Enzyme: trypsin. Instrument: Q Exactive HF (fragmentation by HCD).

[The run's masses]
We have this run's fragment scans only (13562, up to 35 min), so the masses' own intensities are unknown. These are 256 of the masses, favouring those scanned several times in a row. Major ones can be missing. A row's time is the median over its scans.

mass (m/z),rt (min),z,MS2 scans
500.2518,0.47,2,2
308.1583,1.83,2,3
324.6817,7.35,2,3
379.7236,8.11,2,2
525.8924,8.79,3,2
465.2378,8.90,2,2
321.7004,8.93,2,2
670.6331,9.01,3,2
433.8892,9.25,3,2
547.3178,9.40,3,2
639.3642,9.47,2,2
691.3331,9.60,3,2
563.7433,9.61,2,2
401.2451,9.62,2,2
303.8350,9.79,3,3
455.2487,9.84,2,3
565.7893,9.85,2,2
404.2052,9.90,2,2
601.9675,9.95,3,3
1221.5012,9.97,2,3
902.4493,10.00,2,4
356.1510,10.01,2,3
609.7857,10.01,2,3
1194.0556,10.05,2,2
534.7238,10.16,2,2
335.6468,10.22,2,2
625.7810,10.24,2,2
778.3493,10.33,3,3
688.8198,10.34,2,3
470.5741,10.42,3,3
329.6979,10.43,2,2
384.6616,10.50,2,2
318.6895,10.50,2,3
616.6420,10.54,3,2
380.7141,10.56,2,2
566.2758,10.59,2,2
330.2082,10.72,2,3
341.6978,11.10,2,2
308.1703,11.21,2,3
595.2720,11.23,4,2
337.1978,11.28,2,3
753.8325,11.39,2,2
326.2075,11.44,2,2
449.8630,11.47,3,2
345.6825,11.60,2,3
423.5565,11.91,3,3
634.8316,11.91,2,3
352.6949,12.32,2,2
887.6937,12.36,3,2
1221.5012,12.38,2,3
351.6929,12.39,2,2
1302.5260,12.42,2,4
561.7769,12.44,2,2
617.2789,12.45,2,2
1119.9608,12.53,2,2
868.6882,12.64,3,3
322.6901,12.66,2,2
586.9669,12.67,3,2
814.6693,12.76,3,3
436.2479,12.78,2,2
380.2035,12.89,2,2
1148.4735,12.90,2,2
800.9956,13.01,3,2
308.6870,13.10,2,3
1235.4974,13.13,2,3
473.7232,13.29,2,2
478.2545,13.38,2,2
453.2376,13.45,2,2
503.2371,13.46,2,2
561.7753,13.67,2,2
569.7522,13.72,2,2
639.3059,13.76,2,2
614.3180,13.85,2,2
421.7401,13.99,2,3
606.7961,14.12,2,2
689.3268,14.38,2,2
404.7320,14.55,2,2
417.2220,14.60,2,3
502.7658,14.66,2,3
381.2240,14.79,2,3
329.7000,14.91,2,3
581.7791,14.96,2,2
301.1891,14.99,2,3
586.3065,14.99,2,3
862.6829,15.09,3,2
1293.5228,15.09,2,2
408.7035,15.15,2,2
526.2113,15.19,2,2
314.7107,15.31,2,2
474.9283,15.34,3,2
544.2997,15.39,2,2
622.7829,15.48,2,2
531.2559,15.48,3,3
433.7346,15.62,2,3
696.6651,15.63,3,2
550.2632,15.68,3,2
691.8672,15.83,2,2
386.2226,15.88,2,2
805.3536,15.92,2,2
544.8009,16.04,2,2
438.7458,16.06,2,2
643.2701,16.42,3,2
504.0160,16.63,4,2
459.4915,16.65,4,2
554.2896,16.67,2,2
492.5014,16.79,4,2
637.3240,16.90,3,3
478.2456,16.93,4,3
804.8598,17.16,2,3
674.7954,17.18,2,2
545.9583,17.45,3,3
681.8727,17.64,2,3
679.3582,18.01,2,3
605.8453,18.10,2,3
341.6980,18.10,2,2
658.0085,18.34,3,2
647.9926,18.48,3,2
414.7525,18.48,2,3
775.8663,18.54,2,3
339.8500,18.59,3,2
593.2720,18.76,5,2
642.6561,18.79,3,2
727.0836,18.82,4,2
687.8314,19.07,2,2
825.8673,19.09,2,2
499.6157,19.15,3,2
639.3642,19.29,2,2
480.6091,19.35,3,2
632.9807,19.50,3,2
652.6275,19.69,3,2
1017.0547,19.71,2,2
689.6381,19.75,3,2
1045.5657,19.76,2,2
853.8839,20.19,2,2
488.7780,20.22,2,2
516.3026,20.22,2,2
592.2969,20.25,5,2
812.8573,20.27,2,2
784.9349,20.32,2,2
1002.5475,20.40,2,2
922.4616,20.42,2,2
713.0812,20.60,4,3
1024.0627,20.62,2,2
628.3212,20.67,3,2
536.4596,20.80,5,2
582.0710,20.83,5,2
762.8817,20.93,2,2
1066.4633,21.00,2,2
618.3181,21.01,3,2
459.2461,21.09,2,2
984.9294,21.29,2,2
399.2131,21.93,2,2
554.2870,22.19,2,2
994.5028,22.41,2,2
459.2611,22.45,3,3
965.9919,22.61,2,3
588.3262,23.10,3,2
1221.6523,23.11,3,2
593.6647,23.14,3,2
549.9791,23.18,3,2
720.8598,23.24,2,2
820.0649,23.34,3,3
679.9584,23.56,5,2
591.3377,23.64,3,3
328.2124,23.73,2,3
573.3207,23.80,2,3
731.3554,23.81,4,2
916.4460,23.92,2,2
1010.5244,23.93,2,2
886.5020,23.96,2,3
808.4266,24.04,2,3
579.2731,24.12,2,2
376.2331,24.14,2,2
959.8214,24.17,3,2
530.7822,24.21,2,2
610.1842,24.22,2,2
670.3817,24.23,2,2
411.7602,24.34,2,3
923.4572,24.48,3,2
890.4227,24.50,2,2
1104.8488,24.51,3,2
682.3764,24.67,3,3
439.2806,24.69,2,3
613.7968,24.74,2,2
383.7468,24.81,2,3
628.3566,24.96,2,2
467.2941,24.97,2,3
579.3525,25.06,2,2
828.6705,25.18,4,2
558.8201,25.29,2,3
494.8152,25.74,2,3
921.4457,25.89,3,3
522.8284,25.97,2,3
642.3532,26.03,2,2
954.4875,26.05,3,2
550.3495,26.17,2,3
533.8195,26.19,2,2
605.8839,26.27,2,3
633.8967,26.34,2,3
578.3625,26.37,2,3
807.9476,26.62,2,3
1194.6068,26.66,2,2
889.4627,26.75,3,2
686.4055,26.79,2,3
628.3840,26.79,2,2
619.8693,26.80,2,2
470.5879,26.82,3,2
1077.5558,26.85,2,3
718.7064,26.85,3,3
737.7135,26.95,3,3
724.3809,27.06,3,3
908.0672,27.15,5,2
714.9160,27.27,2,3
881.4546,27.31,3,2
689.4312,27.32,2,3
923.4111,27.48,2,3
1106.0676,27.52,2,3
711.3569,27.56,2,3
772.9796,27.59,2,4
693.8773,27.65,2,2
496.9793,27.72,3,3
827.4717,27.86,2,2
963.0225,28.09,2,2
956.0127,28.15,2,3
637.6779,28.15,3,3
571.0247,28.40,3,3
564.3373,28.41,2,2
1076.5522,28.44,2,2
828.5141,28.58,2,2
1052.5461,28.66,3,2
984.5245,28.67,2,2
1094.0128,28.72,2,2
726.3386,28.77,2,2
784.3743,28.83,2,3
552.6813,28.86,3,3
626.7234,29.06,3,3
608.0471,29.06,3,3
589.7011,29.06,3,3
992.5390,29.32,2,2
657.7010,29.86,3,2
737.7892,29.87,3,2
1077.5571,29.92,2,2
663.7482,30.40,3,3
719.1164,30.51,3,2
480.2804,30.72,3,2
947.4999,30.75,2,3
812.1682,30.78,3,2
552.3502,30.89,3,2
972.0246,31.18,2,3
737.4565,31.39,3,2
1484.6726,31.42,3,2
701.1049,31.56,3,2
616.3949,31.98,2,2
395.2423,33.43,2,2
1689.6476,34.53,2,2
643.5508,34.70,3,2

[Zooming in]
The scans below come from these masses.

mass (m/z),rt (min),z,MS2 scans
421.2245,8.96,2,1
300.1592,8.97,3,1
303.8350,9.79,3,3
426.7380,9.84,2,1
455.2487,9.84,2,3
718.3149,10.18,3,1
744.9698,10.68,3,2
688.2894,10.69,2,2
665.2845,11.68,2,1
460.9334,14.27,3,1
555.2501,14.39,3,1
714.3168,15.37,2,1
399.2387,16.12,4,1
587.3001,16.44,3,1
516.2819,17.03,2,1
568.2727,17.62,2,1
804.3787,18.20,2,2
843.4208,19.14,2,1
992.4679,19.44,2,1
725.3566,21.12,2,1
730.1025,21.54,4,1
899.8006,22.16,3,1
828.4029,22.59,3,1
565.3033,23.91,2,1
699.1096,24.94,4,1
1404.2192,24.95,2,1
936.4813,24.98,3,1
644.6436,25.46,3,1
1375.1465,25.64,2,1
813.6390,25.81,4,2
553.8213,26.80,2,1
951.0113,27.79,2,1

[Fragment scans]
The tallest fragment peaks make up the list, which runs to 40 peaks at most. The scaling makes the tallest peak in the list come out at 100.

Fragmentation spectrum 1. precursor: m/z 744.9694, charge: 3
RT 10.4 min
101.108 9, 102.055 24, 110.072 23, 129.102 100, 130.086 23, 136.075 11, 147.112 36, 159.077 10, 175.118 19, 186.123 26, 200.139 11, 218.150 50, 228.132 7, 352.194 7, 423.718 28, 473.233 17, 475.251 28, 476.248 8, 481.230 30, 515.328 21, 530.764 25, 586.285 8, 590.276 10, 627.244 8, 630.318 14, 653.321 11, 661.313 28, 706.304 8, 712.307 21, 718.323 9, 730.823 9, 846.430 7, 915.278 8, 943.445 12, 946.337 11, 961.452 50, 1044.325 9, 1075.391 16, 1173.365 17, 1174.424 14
Possible identities:
#1 KGTGEC(cam)S(ph)DEEVDGKADGAEAK, 0.95
Peak assignments: 129.102 = y(1)-18, 961.452 = y(10), 218.150 = y(2), 147.112 = y(1), 481.230 = y(10)^2, 661.313 = y(7), 423.718 = y(9)^2, 475.251 = y(5), 186.123 = b(2), 530.764 = y(11)^2, 102.055 = immonium E, 130.086 = y(1)-17, 712.307 = prec-98^3, 473.233 = b(5), 1173.365 = b(10), 1075.391 = b(10)-98, 943.445 = y(10)-18, 200.139 = y(2)-18, 159.077 = internal GT, 590.276 = y(6), 101.108 = a(1), 1044.325 = b(9), 586.285 = y(12)-18^2, 915.278 = b(8), 846.430 = y(9)

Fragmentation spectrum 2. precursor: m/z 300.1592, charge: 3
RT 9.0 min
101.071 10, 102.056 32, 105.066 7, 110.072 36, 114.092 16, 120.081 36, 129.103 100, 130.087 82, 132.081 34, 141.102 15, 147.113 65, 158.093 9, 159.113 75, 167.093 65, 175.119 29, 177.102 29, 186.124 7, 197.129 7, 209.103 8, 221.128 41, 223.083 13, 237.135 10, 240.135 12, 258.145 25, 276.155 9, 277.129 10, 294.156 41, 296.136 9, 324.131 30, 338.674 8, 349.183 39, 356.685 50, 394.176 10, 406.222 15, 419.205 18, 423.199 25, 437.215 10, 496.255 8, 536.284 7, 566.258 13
Possible identities:
#1 SVH(cam)ELEK, 0.50
#2 SVHE(cam)LEK, 0.25
Peak assignments for the first candidate: 129.103 = y(1)-18, 130.087 = y(1)-17, 159.113 = a(2), 147.113 = y(1), 356.685 = y(5)^2, 294.156 = prec-18^3, 110.072 = immonium H, 102.056 = immonium E, 258.145 = y(2)-18, 423.199 = internal VH(cam)E, 419.205 = internal H(cam)EL-18, 406.222 = y(6)^2, 566.258 = internal H(cam)ELE, 437.215 = internal H(cam)EL, 276.155 = y(2), 536.284 = internal VH(cam)EL

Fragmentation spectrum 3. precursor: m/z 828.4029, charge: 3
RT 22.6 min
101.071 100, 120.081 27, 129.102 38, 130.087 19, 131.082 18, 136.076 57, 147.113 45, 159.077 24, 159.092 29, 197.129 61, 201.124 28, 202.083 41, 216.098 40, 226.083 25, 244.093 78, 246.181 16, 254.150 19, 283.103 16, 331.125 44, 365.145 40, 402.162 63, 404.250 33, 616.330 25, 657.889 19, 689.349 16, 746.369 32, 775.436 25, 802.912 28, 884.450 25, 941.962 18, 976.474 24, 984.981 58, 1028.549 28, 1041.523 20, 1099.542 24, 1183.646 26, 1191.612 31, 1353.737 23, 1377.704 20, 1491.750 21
Possible identities: none found

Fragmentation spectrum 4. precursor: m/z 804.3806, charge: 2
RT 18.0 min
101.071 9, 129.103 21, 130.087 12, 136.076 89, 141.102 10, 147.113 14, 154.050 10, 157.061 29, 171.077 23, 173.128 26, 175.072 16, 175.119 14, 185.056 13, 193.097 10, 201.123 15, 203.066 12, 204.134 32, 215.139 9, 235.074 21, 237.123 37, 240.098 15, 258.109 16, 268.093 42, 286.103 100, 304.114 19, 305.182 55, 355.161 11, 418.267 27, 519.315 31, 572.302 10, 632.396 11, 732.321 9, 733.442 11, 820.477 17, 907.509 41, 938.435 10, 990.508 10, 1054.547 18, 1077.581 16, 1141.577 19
Possible identities:
#1 DSTYSM(ox)SSTLSLTKA, 0.99
Peak assignments: 286.103 = b(3)-18, 136.076 = immonium Y, 907.509 = y(9), 519.315 = y(5), 235.074 = internal SM(ox), 1141.577 = y(11), 304.114 = b(3), 1054.547 = y(10), 820.477 = y(8), 175.072 = a(2), 1077.581 = y(11)-64, 201.123 = y(2)-17, 185.056 = b(2)-18, 203.066 = b(2), 733.442 = y(7), 632.396 = y(6), 215.139 = internal TL

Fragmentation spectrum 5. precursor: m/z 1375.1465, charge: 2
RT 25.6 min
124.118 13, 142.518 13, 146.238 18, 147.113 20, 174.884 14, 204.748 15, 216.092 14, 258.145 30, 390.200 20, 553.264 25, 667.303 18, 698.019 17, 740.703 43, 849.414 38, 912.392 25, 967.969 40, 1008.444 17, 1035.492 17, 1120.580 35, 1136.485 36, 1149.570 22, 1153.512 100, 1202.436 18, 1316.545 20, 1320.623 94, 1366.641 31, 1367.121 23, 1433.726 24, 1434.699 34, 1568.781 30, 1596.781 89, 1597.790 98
Possible identities:
#1 (pyro)-QRPGQGLEWIGDIYPGSGSTNYNEK, 0.90
Peak assignments: 1153.512 = y(11), 1597.790 = b(14)+i, 1320.623 = b(12), 1596.781 = b(14), 849.414 = b(8), 1136.485 = y(11)-17, 1366.641 = prec-17^2, 1568.781 = a(14), 258.145 = y(2)-18, 912.392 = y(8), 553.264 = y(4), 1433.726 = b(13), 147.113 = y(1), 390.200 = y(3), 667.303 = y(5), 1035.492 = b(9)

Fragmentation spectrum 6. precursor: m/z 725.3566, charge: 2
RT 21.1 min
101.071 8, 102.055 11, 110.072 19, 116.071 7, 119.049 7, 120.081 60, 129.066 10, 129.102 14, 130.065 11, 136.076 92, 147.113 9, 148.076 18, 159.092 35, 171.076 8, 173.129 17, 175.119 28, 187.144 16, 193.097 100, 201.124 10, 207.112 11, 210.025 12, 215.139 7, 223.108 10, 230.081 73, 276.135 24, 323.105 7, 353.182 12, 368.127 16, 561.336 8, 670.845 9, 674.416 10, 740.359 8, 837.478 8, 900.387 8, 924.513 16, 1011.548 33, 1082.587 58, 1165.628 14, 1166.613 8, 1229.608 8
Possible identities:
#1 (cam)-YM(ox)ASSYLTLTAR, 0.85
Peak assignments: 193.097 = a(1), 136.076 = immonium Y, 1082.587 = y(10), 1011.548 = y(9), 175.119 = y(1), 924.513 = y(8), 368.127 = b(2), 187.144 = internal LT-28, 674.416 = y(6), 1229.608 = y(11), 837.478 = y(7), 561.336 = y(5), 215.139 = internal LT

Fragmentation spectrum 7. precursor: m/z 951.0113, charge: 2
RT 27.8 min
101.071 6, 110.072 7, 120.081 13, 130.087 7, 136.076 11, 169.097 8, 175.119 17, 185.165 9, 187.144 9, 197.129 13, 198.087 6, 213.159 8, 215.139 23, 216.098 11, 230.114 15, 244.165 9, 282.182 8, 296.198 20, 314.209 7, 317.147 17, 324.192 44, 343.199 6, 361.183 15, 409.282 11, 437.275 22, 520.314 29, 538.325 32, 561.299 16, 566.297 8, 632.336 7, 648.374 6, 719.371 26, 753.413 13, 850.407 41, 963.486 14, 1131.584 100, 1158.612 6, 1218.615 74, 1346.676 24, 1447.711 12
Possible identities:
#1 QIVLTQSPAIMSASLGER, 0.99
Peak assignments: 1131.584 = y(11), 1218.615 = y(12), 324.192 = b(3)-17, 850.407 = y(8), 538.325 = b(5)-17, 719.371 = y(7), 1346.676 = y(13), 215.139 = internal LT, 437.275 = b(4)-17, 296.198 = internal VLT-18, 317.147 = internal TQS, 175.119 = y(1), 561.299 = y(5), 361.183 = y(3), 230.114 = internal TQ, 963.486 = y(9), 753.413 = b(7)-17, 197.129 = internal LT-18, 1447.711 = y(14), 216.098 = internal QS, 187.144 = internal LT-28, 185.165 = internal IV-28, 282.182 = internal PAI, 169.097 = internal PA, 566.297 = y(11)^2, 213.159 = internal IV, 314.209 = internal VLT, 632.336 = y(6), 198.087 = internal QS-18, 101.071 = a(1), 343.199 = internal LTQ

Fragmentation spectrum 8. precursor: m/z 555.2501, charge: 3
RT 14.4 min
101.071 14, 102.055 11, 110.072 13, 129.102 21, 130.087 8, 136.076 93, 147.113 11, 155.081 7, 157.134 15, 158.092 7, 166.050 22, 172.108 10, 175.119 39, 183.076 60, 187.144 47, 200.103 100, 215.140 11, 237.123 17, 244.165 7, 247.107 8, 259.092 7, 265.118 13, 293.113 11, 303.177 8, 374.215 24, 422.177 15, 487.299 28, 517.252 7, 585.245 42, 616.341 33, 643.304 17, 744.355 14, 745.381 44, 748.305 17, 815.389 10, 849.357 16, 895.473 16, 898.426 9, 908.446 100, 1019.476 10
Possible identities:
#1 LREEDTATYYC(cam)SR, 0.99
Peak assignments: 136.076 = immonium Y, 585.245 = y(4), 175.119 = y(1), 643.304 = b(5), 748.305 = y(5), 849.357 = y(6), 422.177 = y(3), 744.355 = b(6), 102.055 = immonium E, 815.389 = b(7), 898.426 = b(8)-18, 158.092 = y(1)-17

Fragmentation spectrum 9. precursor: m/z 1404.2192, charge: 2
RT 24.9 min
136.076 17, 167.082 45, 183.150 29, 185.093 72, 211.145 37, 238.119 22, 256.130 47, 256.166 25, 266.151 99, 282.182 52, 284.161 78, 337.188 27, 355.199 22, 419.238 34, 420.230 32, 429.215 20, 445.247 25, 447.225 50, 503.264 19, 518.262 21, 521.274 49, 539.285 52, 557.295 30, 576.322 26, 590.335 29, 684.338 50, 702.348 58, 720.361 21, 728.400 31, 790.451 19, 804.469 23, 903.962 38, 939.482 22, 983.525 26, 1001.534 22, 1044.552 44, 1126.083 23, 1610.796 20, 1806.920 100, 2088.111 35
Possible identities:
#1 TTAPSVYPLAPVC(pam)GGTTGSSVTLGC(cam)LVK, 0.35
Peak assignments: 1806.920 = y(18), 266.151 = internal PSV-18, 284.161 = internal PSV, 185.093 = b(2)-18, 702.348 = b(7)-18, 539.285 = b(6)-18, 282.182 = internal PLA, 447.225 = internal PSVY, 256.130 = b(3)-18, 1044.552 = y(21)^2, 903.962 = y(18)^2, 211.145 = internal PL, 2088.111 = y(21), 557.295 = b(6), 183.150 = internal PL-28, 576.322 = y(5), 983.525 = b(10)-18, 445.247 = internal YPLA, 1126.083 = y(22)^2, 939.482 = y(19)^2, 1001.534 = b(10), 355.199 = internal APSV, 720.361 = b(7), 1610.796 = y(16), 790.451 = y(7), 136.076 = immonium Y

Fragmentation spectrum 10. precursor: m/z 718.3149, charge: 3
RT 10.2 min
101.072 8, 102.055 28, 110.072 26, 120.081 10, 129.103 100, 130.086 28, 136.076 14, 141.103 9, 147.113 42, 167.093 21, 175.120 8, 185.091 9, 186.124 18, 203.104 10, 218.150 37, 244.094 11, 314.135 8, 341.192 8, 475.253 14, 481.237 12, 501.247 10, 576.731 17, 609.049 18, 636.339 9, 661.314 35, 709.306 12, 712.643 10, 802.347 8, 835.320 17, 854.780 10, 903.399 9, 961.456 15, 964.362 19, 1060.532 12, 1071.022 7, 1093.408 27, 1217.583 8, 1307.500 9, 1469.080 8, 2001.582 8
Relative to scan 1, this peptide measures about 79.96 Da lighter. The peaks in common include scan 1's b(2), y(1), y(2), y(5), y(7), y(10) and y(10)^2. Shifted by that mass: that scan's b(8) to 835.320, b(9) to 964.362, b(10) to 1093.408.
Possible identities:
#1 KGTGEC(cam)SDEEVDGKADGAEAK, 0.99
Peak assignments: 129.103 = y(1)-18, 147.113 = y(1), 218.150 = y(2), 661.314 = y(7), 102.055 = immonium E, 130.086 = y(1)-17, 1093.408 = b(10), 964.362 = b(9), 186.124 = b(2), 835.320 = b(8), 961.456 = y(10), 475.253 = y(5), 481.237 = y(10)^2, 1060.532 = y(11), 244.094 = internal ADG, 712.643 = prec-17^3, 1307.500 = b(12)

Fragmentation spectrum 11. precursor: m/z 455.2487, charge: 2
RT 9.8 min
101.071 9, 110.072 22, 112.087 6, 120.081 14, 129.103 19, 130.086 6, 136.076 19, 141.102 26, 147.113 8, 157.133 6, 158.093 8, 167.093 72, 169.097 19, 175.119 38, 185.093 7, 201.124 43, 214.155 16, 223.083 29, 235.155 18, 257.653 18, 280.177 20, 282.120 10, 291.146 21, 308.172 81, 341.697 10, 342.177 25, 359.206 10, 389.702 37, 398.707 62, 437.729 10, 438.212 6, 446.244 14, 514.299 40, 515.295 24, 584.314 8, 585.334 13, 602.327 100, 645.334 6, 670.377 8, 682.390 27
Possible identities:
#1 LH(cam)SGVPSR, 0.90
Peak assignments: 602.327 = y(6), 308.172 = b(2), 398.707 = y(7)^2, 175.119 = y(1), 389.702 = y(7)-18^2, 342.177 = y(3)-17, 515.295 = y(5), 110.072 = immonium H, 280.177 = a(2), 446.244 = prec-18^2, 359.206 = y(3), 282.120 = internal H(cam)S, 584.314 = y(6)-18, 158.093 = y(1)-17, 185.093 = internal PS, 438.212 = internal H(cam)SGV, 112.087 = immonium R-17

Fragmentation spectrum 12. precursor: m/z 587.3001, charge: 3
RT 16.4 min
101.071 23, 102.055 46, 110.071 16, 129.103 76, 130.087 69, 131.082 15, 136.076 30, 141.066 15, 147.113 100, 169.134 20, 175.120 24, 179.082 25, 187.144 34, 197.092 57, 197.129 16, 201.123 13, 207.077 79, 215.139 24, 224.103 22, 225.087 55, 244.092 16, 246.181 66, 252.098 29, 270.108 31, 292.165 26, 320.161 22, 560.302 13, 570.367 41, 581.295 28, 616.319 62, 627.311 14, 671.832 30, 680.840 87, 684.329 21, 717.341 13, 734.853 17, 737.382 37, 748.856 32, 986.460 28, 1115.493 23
Possible identities:
#1 (cam)-QTLESERGELANEVK, 0.35
Peak assignments: 147.113 = y(1), 680.840 = y(12)^2, 129.103 = y(1)-18, 130.087 = y(1)-17, 246.181 = y(2), 616.319 = y(11)^2, 102.055 = immonium E, 737.382 = y(13)^2, 187.144 = internal TL-28, 748.856 = b(13)-18^2, 270.108 = b(2)-17, 671.832 = y(12)-18^2, 581.295 = prec-18^3, 215.139 = internal TL, 101.071 = immonium Q, 684.329 = b(12)-18^2, 197.129 = internal TL-18, 244.092 = internal NE, 627.311 = b(11)-18^2, 560.302 = y(5)

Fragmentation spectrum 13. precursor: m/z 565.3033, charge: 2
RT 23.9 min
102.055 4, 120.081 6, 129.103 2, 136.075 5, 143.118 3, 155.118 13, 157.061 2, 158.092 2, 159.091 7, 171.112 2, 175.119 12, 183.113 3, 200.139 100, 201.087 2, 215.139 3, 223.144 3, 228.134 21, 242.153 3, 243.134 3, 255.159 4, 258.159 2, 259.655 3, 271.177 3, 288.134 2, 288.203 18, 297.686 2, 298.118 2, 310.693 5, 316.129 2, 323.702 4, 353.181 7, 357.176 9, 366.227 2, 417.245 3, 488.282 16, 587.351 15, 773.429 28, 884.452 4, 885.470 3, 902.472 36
Possible identities:
#1 (cam)-GLEWVAEIR, 0.65
Peak assignments: 200.139 = a(2), 902.472 = y(7), 773.429 = y(6), 228.134 = b(2), 288.203 = y(2), 488.282 = y(4), 587.351 = y(5), 175.119 = y(1), 357.176 = b(3), 159.091 = immonium W, 102.055 = immonium E, 271.177 = y(2)-17, 215.139 = internal LE-28, 417.245 = y(3), 143.118 = internal VA-28, 243.134 = internal LE, 316.129 = internal EW, 158.092 = y(1)-17, 298.118 = internal EW-18, 288.134 = internal EW-28, 201.087 = internal AE, 171.112 = internal VA

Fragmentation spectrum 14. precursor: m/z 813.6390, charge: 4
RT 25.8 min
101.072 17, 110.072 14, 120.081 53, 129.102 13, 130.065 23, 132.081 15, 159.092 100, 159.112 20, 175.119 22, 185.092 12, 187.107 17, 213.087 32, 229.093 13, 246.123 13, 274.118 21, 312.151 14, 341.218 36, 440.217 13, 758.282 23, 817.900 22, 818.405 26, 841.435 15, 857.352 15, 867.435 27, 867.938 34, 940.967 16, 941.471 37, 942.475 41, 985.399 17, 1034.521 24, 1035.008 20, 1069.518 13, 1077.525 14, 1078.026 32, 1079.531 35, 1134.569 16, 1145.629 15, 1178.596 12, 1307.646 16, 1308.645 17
Possible identities:
#1 VSEDDPDVQISWFVNNVEVHTAQTQTHR, 0.99
Peak assignments: 159.092 = immonium W, 120.081 = immonium F, 942.475 = y(8), 341.218 = internal VQI, 1079.531 = y(9), 867.938 = y(15)^2+i, 1078.026 = y(18)^2+i, 213.087 = internal DP, 867.435 = y(15)^2, 818.405 = y(14)^2+i, 758.282 = b(7), 817.900 = y(14)^2, 175.119 = y(1), 274.118 = internal SW, 159.112 = a(2), 187.107 = b(2), 985.399 = b(9), 1308.645 = y(11)+i, 101.072 = immonium Q, 1307.646 = y(11), 940.967 = y(16)^2, 841.435 = y(7), 857.352 = b(8), 1077.525 = y(18)^2, 110.072 = immonium H, 229.093 = internal NN, 246.123 = internal SW-28, 1178.596 = y(10), 185.092 = internal DP-28

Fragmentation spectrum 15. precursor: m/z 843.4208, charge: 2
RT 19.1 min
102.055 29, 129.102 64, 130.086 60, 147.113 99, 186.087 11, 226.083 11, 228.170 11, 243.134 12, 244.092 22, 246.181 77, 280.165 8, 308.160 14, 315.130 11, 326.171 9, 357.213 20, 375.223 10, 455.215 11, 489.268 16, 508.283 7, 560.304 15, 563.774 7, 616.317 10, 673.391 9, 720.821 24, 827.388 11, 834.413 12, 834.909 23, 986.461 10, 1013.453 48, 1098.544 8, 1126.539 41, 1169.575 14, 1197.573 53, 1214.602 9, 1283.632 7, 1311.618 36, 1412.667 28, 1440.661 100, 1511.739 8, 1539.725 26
Possible identities:
#1 (pyro)-QTLESERGELANEVK, 0.99
Peak assignments: 1440.661 = b(13), 147.113 = y(1), 246.181 = y(2), 129.102 = y(1)-18, 130.086 = y(1)-17, 1197.573 = b(11), 1013.453 = b(9), 1126.539 = b(10), 1311.618 = b(12), 102.055 = immonium E, 1412.667 = a(13), 1539.725 = b(14), 834.909 = prec-17^2, 244.092 = internal NE, 357.213 = y(3)-18, 489.268 = y(4), 560.304 = y(5), 308.160 = b(3)-18, 1169.575 = a(11), 834.413 = prec-18^2, 243.134 = internal LE, 228.170 = y(2)-18, 827.388 = b(7), 186.087 = internal AN, 226.083 = internal NE-18, 455.215 = b(4), 315.130 = internal ANE, 616.317 = y(11)^2, 375.223 = y(3), 326.171 = b(3), 673.391 = y(6), 1214.602 = y(11)-17, 1511.739 = a(14), 1098.544 = a(10), 508.283 = y(9)^2, 563.774 = b(10)^2

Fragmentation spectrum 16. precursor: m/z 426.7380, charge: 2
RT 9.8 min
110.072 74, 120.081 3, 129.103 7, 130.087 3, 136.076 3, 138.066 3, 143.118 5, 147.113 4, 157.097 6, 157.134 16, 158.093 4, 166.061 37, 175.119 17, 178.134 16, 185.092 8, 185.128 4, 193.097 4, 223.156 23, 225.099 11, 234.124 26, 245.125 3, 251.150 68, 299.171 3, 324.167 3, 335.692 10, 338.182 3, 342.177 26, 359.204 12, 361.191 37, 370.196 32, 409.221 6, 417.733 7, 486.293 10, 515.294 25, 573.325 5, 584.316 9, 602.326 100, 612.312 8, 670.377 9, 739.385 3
Relative to scan 11, this peptide measures about 57.02 Da lighter. The peaks in common include that scan's y(1), y(3), y(5) and y(6). Shifted by that mass, divided by the ion's charge: that scan's b(2) to 251.150, y(7)^2 to 370.196.
Possible identities:
#1 LHSGVPSR, 0.99
Peak assignments: 602.326 = y(6), 110.072 = immonium H, 251.150 = b(2), 361.191 = y(7)-18^2, 370.196 = y(7)^2, 342.177 = y(3)-17, 515.294 = y(5), 223.156 = a(2), 175.119 = y(1), 359.204 = y(3), 225.099 = internal HS, 584.316 = y(6)-18, 185.092 = internal PS, 129.103 = internal GV-28, 417.733 = prec-18^2, 157.097 = internal GV, 158.093 = y(1)-17, 338.182 = b(3), 245.125 = y(2)-17, 739.385 = y(7)

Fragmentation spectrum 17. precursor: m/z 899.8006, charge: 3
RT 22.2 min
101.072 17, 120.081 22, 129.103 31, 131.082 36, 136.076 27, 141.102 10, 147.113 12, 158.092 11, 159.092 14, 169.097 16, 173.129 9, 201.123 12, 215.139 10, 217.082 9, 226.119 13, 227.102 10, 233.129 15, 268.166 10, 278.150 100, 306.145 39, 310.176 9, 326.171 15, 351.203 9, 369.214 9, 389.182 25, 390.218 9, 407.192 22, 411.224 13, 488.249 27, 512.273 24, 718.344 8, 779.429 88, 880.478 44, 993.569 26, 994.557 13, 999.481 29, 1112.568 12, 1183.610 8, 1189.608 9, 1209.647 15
Possible identities:
#1 (cam)-TFTVTEKPEVIDASELTPAVTTYK, 0.35
Peak assignments: 278.150 = a(2), 779.429 = y(7), 880.478 = y(8), 306.145 = b(2), 131.082 = a(1), 129.103 = y(1)-18, 488.249 = b(4)-18, 136.076 = immonium Y, 993.569 = y(9), 389.182 = b(3)-18, 512.273 = y(4), 120.081 = immonium F, 407.192 = b(3), 169.097 = internal PA, 326.171 = internal PEV, 1209.647 = y(11), 411.224 = y(3), 147.113 = y(1), 201.123 = internal TV, 141.102 = internal PA-28, 268.166 = internal PAV, 215.139 = internal LT, 227.102 = internal PE, 173.129 = internal TV-28, 217.082 = internal SE, 369.214 = internal TPAV, 310.176 = y(2), 1189.608 = b(10), 390.218 = y(7)^2, 718.344 = b(6)-18

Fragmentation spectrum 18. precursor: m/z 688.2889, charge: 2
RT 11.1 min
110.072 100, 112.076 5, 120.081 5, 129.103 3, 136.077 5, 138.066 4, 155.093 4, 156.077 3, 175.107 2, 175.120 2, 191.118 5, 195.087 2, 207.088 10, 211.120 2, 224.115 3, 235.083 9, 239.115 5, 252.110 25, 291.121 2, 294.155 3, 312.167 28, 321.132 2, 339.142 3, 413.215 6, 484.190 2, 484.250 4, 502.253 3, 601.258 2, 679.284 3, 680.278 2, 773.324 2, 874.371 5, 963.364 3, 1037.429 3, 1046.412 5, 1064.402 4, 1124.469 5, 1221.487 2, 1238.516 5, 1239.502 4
Possible identities: no confident match

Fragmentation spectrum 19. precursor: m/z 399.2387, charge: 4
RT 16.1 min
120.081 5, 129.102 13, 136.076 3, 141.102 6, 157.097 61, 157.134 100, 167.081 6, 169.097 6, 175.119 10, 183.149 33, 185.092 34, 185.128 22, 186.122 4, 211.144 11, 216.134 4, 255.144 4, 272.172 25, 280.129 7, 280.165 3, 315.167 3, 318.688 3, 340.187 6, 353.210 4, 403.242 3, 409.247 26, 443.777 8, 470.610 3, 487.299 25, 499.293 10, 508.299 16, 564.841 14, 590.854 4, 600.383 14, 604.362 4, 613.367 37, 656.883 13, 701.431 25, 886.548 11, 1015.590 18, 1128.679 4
Possible identities:
#1 ALPSPIEK(cam)TISKPR, 0.90
Peak assignments: 157.134 = a(2), 157.097 = internal PS-28, 613.367 = y(10)^2, 185.092 = internal PS, 183.149 = internal LP-28, 409.247 = y(10)^3, 701.431 = y(6), 487.299 = y(4), 272.172 = y(2), 185.128 = b(2), 1015.590 = y(8), 508.299 = y(8)^2, 600.383 = y(5), 564.841 = y(9)^2, 656.883 = y(11)^2, 886.548 = y(7), 211.144 = internal LP, 175.119 = y(1), 499.293 = y(8)-18^2, 443.777 = y(7)^2, 340.187 = internal PIE, 167.081 = internal PS-18, 1128.679 = y(9), 255.144 = y(2)-17, 604.362 = y(10)-18^2, 353.210 = y(12)^4, 216.134 = internal SK, 470.610 = y(12)^3, 315.167 = internal EK(cam)

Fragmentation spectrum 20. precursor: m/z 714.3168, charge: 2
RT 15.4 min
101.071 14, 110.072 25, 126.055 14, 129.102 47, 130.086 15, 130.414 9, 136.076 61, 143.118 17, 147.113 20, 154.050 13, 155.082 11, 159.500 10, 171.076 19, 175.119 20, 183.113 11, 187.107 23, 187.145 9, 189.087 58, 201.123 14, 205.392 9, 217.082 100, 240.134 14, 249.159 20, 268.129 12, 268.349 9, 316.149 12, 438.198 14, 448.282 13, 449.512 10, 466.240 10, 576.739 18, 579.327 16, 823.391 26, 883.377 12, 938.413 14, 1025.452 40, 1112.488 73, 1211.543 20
Possible identities:
#1 SEVSSDEDIQYR, 0.99
Peak assignments: 217.082 = b(2), 1112.488 = y(9), 136.076 = immonium Y, 189.087 = a(2), 1025.452 = y(8), 823.391 = y(6), 187.107 = internal VS, 175.119 = y(1), 1211.543 = y(10), 579.327 = y(4), 101.071 = immonium Q, 938.413 = y(7), 316.149 = b(3), 466.240 = y(3)

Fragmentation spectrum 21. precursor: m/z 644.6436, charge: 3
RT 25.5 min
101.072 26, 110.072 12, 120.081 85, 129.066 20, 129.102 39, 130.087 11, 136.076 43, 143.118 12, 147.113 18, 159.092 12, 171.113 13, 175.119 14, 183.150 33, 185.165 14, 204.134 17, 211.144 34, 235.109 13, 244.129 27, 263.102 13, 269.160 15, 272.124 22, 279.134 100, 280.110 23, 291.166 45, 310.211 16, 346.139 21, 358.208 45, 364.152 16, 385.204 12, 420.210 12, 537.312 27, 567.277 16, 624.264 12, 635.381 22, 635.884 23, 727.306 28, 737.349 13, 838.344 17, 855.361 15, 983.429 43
Possible identities:
#1 FDTYPIVLGAQC(cam)FESGK, 0.99
Peak assignments: 120.081 = immonium F, 291.166 = y(3), 136.076 = immonium Y, 983.429 = y(9), 129.102 = y(1)-18, 211.144 = internal PI, 183.150 = internal PI-28, 727.306 = y(6), 101.072 = immonium Q, 346.139 = b(3)-18, 129.066 = internal GA, 147.113 = y(1), 204.134 = y(2), 838.344 = y(7)-17, 310.211 = internal PIV, 567.277 = y(5), 364.152 = b(3), 855.361 = y(7), 737.349 = b(6), 171.113 = internal LG, 235.109 = a(2), 263.102 = b(2), 143.118 = internal LG-28, 420.210 = y(4), 624.264 = b(5), 130.087 = y(1)-17

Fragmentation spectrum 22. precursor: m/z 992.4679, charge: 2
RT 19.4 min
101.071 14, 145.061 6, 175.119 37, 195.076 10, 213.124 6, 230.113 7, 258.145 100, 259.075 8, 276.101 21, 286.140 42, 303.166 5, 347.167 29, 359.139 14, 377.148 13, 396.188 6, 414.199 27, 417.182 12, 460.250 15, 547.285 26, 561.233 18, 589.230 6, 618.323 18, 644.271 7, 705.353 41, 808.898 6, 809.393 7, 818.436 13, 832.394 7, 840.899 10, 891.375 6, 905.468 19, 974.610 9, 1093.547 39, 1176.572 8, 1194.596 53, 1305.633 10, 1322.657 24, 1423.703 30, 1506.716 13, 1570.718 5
Possible identities:
#1 (cam)-DIQM(ox)TQTTSSLSASLGDR, 0.65
#2 D(cam)IQM(ox)TQTTSSLSASLGDR, 0.10
Peak assignments for the first candidate: 258.145 = a(2), 1194.596 = y(12), 286.140 = b(2), 705.353 = y(7), 1093.547 = y(11), 175.119 = y(1), 1423.703 = y(14), 347.167 = y(3), 414.199 = b(3), 547.285 = y(5), 1322.657 = y(13), 276.101 = internal QM(ox), 905.468 = y(9), 618.323 = y(6), 561.233 = b(4), 460.250 = y(4), 101.071 = immonium Q, 359.139 = internal QM(ox)T-18, 377.148 = internal QM(ox)T, 818.436 = y(8), 840.899 = y(16)-18^2, 1305.633 = y(13)-17, 644.271 = b(5)-18, 230.113 = internal TQ, 396.188 = b(3)-18, 145.061 = a(1)

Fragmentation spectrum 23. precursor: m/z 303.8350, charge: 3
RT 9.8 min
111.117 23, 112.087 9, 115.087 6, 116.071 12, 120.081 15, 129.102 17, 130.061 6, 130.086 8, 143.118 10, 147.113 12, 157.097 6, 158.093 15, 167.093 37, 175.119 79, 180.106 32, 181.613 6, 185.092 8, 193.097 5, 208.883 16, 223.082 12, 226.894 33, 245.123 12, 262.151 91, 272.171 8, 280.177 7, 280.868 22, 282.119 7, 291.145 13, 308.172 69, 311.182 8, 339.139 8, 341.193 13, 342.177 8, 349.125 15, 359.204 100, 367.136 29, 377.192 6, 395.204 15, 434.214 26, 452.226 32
Same neutral mass as scan 11, at another charge and at about the same time. A modification may sit on another residue here, which would move the fragments between the two sites. Recurring here: scan 11's b(2), y(1) and y(3).
Possible identities:
#1 (cam)-LHSGVPSR, 0.65
#2 LH(cam)SGVPSR, 0.10
Peak assignments for the first candidate: 359.204 = y(3), 262.151 = y(2), 175.119 = y(1), 308.172 = b(2), 452.226 = b(4), 180.106 = y(3)^2, 434.214 = b(4)-18, 129.102 = internal GV-28, 158.093 = y(1)-17, 395.204 = b(3), 341.193 = y(3)-18, 245.123 = y(2)-17, 143.118 = a(1), 112.087 = immonium R-17, 185.092 = internal PS, 342.177 = y(3)-17, 282.119 = internal HSG, 280.177 = a(2), 157.097 = internal GV, 377.192 = b(3)-18

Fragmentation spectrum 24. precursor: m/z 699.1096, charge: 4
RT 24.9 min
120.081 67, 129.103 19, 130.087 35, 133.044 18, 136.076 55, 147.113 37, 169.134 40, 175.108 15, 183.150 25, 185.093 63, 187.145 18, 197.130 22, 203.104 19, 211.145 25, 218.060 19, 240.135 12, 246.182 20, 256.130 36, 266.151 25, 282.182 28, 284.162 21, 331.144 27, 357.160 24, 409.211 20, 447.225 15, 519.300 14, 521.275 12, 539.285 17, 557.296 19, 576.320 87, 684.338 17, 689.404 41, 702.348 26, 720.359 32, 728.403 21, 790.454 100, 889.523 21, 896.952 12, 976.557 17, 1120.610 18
Possible identities:
#1 TTAPSVYPLAPVC(cam)GGTTGSSVTLGC(cam)LVK, 0.90
Peak assignments: 790.454 = y(7), 576.320 = y(5), 185.093 = b(2)-18, 136.076 = immonium Y, 689.404 = y(6), 169.134 = internal PV-28, 147.113 = y(1), 256.130 = b(3)-18, 130.087 = y(1)-17, 720.359 = b(7), 282.182 = internal PLA, 331.144 = internal LGC(cam), 702.348 = b(7)-18, 211.145 = internal PL, 266.151 = internal PSV-18, 183.150 = internal PL-28, 357.160 = internal PVC(cam), 197.130 = internal PV, 889.523 = y(8), 284.162 = internal PSV, 246.182 = y(2), 129.103 = y(1)-18, 203.104 = b(2), 218.060 = internal C(cam)G, 557.296 = b(6), 133.044 = immonium C(cam), 1120.610 = y(11), 539.285 = b(6)-18, 976.557 = y(9), 175.108 = a(2), 447.225 = internal PSVY, 519.300 = y(4), 896.952 = y(18)^2

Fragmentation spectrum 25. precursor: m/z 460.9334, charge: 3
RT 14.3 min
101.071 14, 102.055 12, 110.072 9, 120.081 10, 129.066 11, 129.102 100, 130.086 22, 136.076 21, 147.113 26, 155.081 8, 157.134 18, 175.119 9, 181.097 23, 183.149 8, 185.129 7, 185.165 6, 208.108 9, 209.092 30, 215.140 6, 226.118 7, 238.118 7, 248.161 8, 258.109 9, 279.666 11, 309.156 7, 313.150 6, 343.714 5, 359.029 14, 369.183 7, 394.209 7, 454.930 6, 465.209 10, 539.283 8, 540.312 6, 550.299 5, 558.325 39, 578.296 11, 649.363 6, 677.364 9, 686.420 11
Possible identities:
#1 QPGAELVKPGASVK, 0.90
Peak assignments: 129.102 = y(1)-18, 558.325 = y(6), 209.092 = b(2)-17, 147.113 = y(1), 130.086 = y(1)-17, 101.071 = a(1), 102.055 = immonium E, 279.666 = y(6)^2, 686.420 = y(7), 578.296 = b(6)-18, 465.209 = b(5)-18, 208.108 = b(2)-18, 677.364 = b(7)-18, 258.109 = internal GAE, 226.118 = b(2), 313.150 = internal PGAS, 540.312 = y(6)-18, 454.930 = prec-18^3, 343.714 = y(7)^2

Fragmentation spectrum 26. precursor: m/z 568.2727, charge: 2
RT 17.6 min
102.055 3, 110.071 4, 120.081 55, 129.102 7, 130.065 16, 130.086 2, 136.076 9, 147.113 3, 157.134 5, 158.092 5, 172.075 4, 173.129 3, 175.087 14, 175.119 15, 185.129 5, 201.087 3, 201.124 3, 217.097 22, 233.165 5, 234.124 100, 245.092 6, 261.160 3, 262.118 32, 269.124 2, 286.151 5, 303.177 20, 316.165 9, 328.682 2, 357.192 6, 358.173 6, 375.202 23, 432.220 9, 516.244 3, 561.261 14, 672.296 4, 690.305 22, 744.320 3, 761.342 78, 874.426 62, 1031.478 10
Possible identities:
#1 NFLAEEEQR, 0.99
Peak assignments: 234.124 = a(2), 761.342 = y(6), 874.426 = y(7), 120.081 = immonium F, 262.118 = b(2), 375.202 = b(3), 690.305 = y(5), 303.177 = y(2), 175.119 = y(1), 561.261 = y(4), 432.220 = y(3), 245.092 = b(2)-17, 357.192 = b(3)-18, 358.173 = b(3)-17, 233.165 = internal FL-28, 286.151 = y(2)-17, 158.092 = y(1)-17, 185.129 = internal LA, 157.134 = internal LA-28, 672.296 = y(5)-18, 201.087 = internal AE, 261.160 = internal FL, 102.055 = immonium E, 744.320 = y(6)-17

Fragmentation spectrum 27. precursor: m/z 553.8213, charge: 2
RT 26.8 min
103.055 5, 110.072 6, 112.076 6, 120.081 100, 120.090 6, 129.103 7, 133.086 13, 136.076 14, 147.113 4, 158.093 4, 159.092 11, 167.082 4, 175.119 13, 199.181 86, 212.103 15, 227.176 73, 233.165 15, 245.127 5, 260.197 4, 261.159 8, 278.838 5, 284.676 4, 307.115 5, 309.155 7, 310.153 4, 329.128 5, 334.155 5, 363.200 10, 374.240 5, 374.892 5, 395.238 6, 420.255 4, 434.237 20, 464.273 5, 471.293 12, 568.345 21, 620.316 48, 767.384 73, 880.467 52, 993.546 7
Possible identities:
#1 LLIFWASTR, 0.99
Peak assignments: 120.081 = immonium F, 199.181 = a(2), 227.176 = b(2), 767.384 = y(6), 880.467 = y(7), 620.316 = y(5), 434.237 = y(4), 233.165 = internal IF-28, 175.119 = y(1), 159.092 = immonium W, 363.200 = y(3), 261.159 = internal IF, 993.546 = y(8), 334.155 = internal FW, 158.093 = y(1)-17

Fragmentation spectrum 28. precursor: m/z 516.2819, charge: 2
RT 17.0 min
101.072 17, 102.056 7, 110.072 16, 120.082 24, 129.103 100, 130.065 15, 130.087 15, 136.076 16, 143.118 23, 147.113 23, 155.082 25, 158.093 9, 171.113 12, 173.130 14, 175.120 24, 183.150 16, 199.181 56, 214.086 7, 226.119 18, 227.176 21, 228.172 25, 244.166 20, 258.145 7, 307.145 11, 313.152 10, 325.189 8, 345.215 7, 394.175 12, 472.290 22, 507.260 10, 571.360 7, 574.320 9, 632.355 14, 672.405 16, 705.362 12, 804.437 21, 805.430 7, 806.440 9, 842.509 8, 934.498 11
Possible identities:
#1 PGASVLLSC(cam)K, 0.75
Peak assignments: 129.103 = y(1)-18, 155.082 = b(2), 147.113 = y(1), 226.119 = b(3), 130.087 = y(1)-17, 394.175 = y(3), 934.498 = y(9), 307.145 = y(2), 507.260 = y(4), 313.152 = b(4), 806.440 = y(7), 258.145 = internal ASV

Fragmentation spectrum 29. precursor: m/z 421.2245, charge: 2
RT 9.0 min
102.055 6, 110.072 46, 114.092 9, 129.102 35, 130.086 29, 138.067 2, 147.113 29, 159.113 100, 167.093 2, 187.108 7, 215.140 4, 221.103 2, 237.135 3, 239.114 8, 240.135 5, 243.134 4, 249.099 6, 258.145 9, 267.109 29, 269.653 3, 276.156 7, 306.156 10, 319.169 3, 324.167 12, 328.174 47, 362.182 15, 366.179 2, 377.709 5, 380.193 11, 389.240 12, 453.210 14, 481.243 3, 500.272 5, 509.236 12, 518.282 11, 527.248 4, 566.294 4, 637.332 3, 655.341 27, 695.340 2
Possible identities:
#1 SVHELEK, 0.99
Peak assignments: 159.113 = a(2), 328.174 = y(5)^2, 110.072 = immonium H, 129.102 = y(1)-18, 130.086 = y(1)-17, 147.113 = y(1), 267.109 = internal HE, 655.341 = y(5), 362.182 = internal HEL-18, 453.210 = b(4), 509.236 = internal HELE, 324.167 = b(3), 389.240 = y(3), 518.282 = y(4), 380.193 = internal HEL, 306.156 = b(3)-18, 258.145 = y(2)-18, 239.114 = internal HE-28, 187.108 = b(2), 276.156 = y(2), 102.055 = immonium E, 249.099 = internal HE-18, 500.272 = y(4)-18, 377.709 = y(6)^2, 566.294 = b(5), 243.134 = internal EL, 215.140 = internal EL-28, 637.332 = y(5)-18, 237.135 = internal VH, 319.169 = y(5)-18^2, 695.340 = b(6), 366.179 = internal VHE

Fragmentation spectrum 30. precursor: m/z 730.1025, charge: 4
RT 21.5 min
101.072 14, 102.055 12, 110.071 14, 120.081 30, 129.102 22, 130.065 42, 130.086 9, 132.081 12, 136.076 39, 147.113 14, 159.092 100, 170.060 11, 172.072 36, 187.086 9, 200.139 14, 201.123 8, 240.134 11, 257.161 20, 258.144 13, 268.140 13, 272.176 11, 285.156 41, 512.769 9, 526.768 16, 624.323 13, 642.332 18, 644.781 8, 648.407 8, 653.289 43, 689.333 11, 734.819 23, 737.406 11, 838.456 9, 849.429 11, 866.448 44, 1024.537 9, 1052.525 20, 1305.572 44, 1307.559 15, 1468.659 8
Possible identities:
#1 QRPGQGLEWIGNIYPSDSETHYNQK, 0.90
Peak assignments: 159.092 = immonium W, 866.448 = b(8), 1305.572 = y(11), 653.289 = y(11)^2, 285.156 = internal IGN, 136.076 = immonium Y, 172.072 = internal GN, 734.819 = y(12)^2, 129.102 = y(1)-18, 1052.525 = b(9), 257.161 = y(2)-18, 526.768 = b(9)^2, 147.113 = y(1), 110.071 = immonium H, 101.072 = a(1), 268.140 = b(2)-17, 258.144 = y(2)-17, 624.323 = b(6), 102.055 = immonium E, 737.406 = b(7), 849.429 = b(8)-17, 689.333 = y(5), 838.456 = a(8), 1024.537 = a(9), 130.086 = y(1)-17, 644.781 = y(11)-17^2

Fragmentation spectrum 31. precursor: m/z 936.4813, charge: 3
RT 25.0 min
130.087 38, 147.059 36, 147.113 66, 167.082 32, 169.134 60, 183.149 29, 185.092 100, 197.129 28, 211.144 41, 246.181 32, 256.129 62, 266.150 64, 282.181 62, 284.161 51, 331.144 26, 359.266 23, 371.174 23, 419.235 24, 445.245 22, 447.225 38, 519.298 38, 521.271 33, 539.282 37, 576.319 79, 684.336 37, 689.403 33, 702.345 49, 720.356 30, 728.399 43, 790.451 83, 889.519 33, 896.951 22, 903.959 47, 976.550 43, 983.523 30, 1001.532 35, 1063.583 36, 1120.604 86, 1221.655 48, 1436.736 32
Relative to scan 24, this peptide measures about 14.01 Da heavier. Shared peaks include scan 24's y(2), y(4), y(5), y(6), y(7), y(8), y(9) and y(11). Moved by the same mass, divided by the ion's charge: scan 24's y(18)^2 to 903.959.
Possible identities:
#1 TTAPSVYPLAPVC(pam)GGTTGSSVTLGC(cam)LVK, 0.70
Peak assignments: 185.092 = b(2)-18, 1120.604 = y(11), 790.451 = y(7), 576.319 = y(5), 147.113 = y(1), 266.150 = internal PSV-18, 282.181 = internal PLA, 256.129 = b(3)-18, 169.134 = internal PV-28, 284.161 = internal PSV, 702.345 = b(7)-18, 1221.655 = y(12), 903.959 = y(18)^2, 976.550 = y(9), 211.144 = internal PL, 447.225 = internal PSVY, 130.087 = y(1)-17, 519.298 = y(4), 539.282 = b(6)-18, 1063.583 = y(10), 1001.532 = b(10), 889.519 = y(8), 689.403 = y(6), 246.181 = y(2), 1436.736 = y(15), 720.356 = b(7), 983.523 = b(10)-18, 183.149 = internal PL-28, 197.129 = internal PV, 331.144 = internal VC(pam)G, 359.266 = y(3), 371.174 = internal PVC(pam), 445.245 = internal YPLA

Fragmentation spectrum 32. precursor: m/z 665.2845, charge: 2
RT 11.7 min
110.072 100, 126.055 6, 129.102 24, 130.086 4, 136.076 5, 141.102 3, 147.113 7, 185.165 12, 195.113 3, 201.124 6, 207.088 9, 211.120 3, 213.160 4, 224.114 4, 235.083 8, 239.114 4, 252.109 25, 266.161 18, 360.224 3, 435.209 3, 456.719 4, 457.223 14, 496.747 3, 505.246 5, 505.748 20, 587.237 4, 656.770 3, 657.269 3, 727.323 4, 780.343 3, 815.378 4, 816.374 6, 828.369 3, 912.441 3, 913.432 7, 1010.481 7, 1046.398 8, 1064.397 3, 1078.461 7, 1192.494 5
Possible identities: unknown

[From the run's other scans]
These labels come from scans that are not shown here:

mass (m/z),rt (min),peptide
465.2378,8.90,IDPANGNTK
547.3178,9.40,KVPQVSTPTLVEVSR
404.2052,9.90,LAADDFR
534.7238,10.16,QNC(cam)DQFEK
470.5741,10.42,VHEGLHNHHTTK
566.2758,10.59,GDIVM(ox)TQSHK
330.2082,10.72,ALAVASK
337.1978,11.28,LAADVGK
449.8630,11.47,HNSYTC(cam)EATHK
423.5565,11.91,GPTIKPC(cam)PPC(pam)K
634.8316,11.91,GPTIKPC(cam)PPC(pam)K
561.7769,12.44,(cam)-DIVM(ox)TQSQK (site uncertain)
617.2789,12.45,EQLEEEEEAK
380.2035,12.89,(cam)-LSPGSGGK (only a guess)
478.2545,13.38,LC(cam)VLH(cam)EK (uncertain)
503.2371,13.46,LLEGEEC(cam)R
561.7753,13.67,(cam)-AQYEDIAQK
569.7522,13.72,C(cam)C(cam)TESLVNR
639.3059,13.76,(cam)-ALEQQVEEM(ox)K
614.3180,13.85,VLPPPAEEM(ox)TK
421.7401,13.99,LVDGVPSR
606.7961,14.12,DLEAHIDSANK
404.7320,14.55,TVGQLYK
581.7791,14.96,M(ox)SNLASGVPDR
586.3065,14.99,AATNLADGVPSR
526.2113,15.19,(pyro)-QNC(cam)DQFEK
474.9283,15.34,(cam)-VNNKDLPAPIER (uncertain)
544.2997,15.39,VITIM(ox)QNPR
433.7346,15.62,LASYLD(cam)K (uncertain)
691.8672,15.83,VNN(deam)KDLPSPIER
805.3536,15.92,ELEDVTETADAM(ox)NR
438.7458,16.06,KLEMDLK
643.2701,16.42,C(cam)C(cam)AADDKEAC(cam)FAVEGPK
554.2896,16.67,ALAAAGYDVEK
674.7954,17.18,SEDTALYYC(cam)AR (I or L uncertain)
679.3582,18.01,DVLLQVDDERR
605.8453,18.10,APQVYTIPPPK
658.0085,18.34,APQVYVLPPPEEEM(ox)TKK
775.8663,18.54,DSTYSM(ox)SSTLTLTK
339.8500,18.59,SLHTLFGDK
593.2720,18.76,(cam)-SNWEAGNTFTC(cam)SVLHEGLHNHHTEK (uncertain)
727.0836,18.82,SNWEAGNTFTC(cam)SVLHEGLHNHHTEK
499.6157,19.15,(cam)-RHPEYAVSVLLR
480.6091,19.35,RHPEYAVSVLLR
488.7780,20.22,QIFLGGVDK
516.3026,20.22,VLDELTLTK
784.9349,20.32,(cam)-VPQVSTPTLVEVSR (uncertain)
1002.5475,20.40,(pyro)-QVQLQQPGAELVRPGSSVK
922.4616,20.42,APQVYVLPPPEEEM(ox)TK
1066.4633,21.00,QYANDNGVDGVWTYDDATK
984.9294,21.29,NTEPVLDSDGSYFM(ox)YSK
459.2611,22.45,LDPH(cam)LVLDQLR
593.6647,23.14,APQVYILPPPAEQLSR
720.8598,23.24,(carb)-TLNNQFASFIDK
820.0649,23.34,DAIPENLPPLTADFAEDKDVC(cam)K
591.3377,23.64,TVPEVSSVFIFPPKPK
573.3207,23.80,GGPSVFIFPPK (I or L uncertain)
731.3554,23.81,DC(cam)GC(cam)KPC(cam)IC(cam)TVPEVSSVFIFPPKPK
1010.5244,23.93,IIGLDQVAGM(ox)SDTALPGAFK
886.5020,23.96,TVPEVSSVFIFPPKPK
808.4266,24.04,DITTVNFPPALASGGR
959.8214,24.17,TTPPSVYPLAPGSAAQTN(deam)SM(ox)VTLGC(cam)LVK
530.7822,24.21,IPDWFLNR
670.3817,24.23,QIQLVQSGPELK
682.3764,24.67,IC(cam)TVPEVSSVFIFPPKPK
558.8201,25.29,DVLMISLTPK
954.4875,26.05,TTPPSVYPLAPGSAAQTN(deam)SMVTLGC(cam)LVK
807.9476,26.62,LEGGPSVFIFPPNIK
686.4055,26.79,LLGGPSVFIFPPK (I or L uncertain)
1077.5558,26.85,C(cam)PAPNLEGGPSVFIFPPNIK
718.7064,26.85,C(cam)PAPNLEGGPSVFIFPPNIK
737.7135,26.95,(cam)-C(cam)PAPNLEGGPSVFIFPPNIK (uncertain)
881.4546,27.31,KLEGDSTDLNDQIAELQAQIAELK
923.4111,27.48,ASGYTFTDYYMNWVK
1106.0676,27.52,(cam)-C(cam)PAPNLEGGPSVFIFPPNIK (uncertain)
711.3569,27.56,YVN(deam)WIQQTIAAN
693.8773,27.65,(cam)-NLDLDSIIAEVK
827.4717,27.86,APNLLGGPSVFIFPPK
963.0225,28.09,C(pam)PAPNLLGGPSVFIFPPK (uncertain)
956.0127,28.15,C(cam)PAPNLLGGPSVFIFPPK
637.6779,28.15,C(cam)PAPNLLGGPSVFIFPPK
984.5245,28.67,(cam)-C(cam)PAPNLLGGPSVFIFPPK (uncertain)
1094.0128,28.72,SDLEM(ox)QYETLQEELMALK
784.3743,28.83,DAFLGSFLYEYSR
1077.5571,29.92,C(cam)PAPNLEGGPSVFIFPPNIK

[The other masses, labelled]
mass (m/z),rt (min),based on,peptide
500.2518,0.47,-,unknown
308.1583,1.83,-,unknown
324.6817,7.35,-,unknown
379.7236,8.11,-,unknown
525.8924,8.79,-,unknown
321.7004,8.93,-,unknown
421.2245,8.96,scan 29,SVHELEK
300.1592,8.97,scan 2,SVH(cam)ELEK (only a guess)
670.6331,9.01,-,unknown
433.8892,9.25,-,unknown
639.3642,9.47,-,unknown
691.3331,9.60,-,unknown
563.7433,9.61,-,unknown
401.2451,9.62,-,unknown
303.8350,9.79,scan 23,(cam)-LHSGVPSR (uncertain)
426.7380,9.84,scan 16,LHSGVPSR
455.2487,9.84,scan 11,LH(cam)SGVPSR
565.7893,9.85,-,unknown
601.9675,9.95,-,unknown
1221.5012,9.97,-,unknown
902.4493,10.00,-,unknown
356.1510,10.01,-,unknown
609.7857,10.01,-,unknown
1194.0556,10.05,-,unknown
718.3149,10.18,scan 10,KGTGEC(cam)SDEEVDGKADGAEAK
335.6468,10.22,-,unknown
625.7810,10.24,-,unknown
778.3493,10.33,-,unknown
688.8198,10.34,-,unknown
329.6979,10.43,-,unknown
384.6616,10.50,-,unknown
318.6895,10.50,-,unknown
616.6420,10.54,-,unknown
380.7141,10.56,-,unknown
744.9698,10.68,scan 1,KGTGEC(cam)S(ph)DEEVDGKADGAEAK
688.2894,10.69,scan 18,unknown
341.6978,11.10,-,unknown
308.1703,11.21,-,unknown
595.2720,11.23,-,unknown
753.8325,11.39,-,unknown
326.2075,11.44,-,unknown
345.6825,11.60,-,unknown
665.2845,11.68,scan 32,unknown
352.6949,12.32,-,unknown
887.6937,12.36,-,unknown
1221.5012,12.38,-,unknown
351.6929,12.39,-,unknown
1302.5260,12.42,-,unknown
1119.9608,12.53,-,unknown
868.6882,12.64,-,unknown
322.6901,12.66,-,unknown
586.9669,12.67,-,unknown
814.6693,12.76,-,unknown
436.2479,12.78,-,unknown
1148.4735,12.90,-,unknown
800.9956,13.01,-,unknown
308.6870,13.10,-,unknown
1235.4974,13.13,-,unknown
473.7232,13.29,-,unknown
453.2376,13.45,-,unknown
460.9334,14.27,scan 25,QPGAELVKPGASVK
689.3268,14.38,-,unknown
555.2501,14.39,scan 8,LREEDTATYYC(cam)SR
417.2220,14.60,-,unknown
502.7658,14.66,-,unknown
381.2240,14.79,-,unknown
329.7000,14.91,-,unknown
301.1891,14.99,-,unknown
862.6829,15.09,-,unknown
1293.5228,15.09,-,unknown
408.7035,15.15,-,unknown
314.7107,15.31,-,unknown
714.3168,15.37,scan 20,SEVSSDEDIQYR
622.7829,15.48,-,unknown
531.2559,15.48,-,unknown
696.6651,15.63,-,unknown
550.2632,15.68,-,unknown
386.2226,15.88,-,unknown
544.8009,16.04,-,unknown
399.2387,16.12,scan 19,ALPSPIEK(cam)TISKPR
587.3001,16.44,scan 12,(cam)-QTLESERGELANEVK (only a guess)
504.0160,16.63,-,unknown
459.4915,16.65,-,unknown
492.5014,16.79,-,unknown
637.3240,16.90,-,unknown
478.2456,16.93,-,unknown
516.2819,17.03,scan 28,PGASVLLSC(cam)K (uncertain)
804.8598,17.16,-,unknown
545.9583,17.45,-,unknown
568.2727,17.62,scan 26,NFLAEEEQR
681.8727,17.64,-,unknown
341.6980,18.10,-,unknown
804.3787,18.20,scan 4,DSTYSM(ox)SSTLSLTKA
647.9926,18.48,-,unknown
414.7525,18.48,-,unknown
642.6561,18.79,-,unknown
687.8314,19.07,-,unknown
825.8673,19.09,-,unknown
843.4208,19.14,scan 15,(pyro)-QTLESERGELANEVK
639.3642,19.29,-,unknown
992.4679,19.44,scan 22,(cam)-DIQM(ox)TQTTSSLSASLGDR (uncertain)
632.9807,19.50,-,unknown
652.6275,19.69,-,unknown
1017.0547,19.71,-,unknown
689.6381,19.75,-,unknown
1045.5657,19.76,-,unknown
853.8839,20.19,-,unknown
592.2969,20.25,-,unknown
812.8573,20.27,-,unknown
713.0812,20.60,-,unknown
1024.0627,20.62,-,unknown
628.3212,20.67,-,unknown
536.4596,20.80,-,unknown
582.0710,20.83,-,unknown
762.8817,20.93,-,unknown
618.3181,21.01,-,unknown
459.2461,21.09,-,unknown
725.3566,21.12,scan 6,(cam)-YM(ox)ASSYLTLTAR
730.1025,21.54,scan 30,QRPGQGLEWIGNIYPSDSETHYNQK
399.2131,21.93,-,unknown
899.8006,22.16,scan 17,(cam)-TFTVTEKPEVIDASELTPAVTTYK (only a guess)
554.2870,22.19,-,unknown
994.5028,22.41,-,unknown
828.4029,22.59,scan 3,unknown
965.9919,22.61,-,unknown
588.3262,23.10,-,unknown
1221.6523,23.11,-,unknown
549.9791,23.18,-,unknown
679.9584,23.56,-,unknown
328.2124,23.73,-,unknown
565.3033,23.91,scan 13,(cam)-GLEWVAEIR (uncertain)
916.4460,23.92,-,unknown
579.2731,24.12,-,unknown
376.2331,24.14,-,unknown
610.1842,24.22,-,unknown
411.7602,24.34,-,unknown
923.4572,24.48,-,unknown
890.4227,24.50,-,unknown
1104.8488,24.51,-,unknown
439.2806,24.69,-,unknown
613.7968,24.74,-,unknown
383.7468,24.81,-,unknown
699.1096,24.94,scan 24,TTAPSVYPLAPVC(cam)GGTTGSSVTLGC(cam)LVK
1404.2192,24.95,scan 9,TTAPSVYPLAPVC(pam)GGTTGSSVTLGC(cam)LVK (only a guess)
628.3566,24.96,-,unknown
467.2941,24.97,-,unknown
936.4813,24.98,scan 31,TTAPSVYPLAPVC(pam)GGTTGSSVTLGC(cam)LVK (uncertain)
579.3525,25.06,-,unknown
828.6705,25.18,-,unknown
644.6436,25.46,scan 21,FDTYPIVLGAQC(cam)FESGK
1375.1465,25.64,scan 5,(pyro)-QRPGQGLEWIGDIYPGSGSTNYNEK
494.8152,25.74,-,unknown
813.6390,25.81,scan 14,VSEDDPDVQISWFVNNVEVHTAQTQTHR
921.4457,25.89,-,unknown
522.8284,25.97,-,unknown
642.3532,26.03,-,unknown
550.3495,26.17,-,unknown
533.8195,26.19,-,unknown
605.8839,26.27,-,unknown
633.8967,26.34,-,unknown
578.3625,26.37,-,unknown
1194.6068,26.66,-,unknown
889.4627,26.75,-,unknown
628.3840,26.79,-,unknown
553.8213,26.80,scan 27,LLIFWASTR
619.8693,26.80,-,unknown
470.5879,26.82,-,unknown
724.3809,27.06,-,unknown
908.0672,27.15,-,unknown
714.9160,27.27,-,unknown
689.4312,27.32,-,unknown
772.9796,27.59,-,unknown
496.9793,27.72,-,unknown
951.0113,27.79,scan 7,QIVLTQSPAIMSASLGER
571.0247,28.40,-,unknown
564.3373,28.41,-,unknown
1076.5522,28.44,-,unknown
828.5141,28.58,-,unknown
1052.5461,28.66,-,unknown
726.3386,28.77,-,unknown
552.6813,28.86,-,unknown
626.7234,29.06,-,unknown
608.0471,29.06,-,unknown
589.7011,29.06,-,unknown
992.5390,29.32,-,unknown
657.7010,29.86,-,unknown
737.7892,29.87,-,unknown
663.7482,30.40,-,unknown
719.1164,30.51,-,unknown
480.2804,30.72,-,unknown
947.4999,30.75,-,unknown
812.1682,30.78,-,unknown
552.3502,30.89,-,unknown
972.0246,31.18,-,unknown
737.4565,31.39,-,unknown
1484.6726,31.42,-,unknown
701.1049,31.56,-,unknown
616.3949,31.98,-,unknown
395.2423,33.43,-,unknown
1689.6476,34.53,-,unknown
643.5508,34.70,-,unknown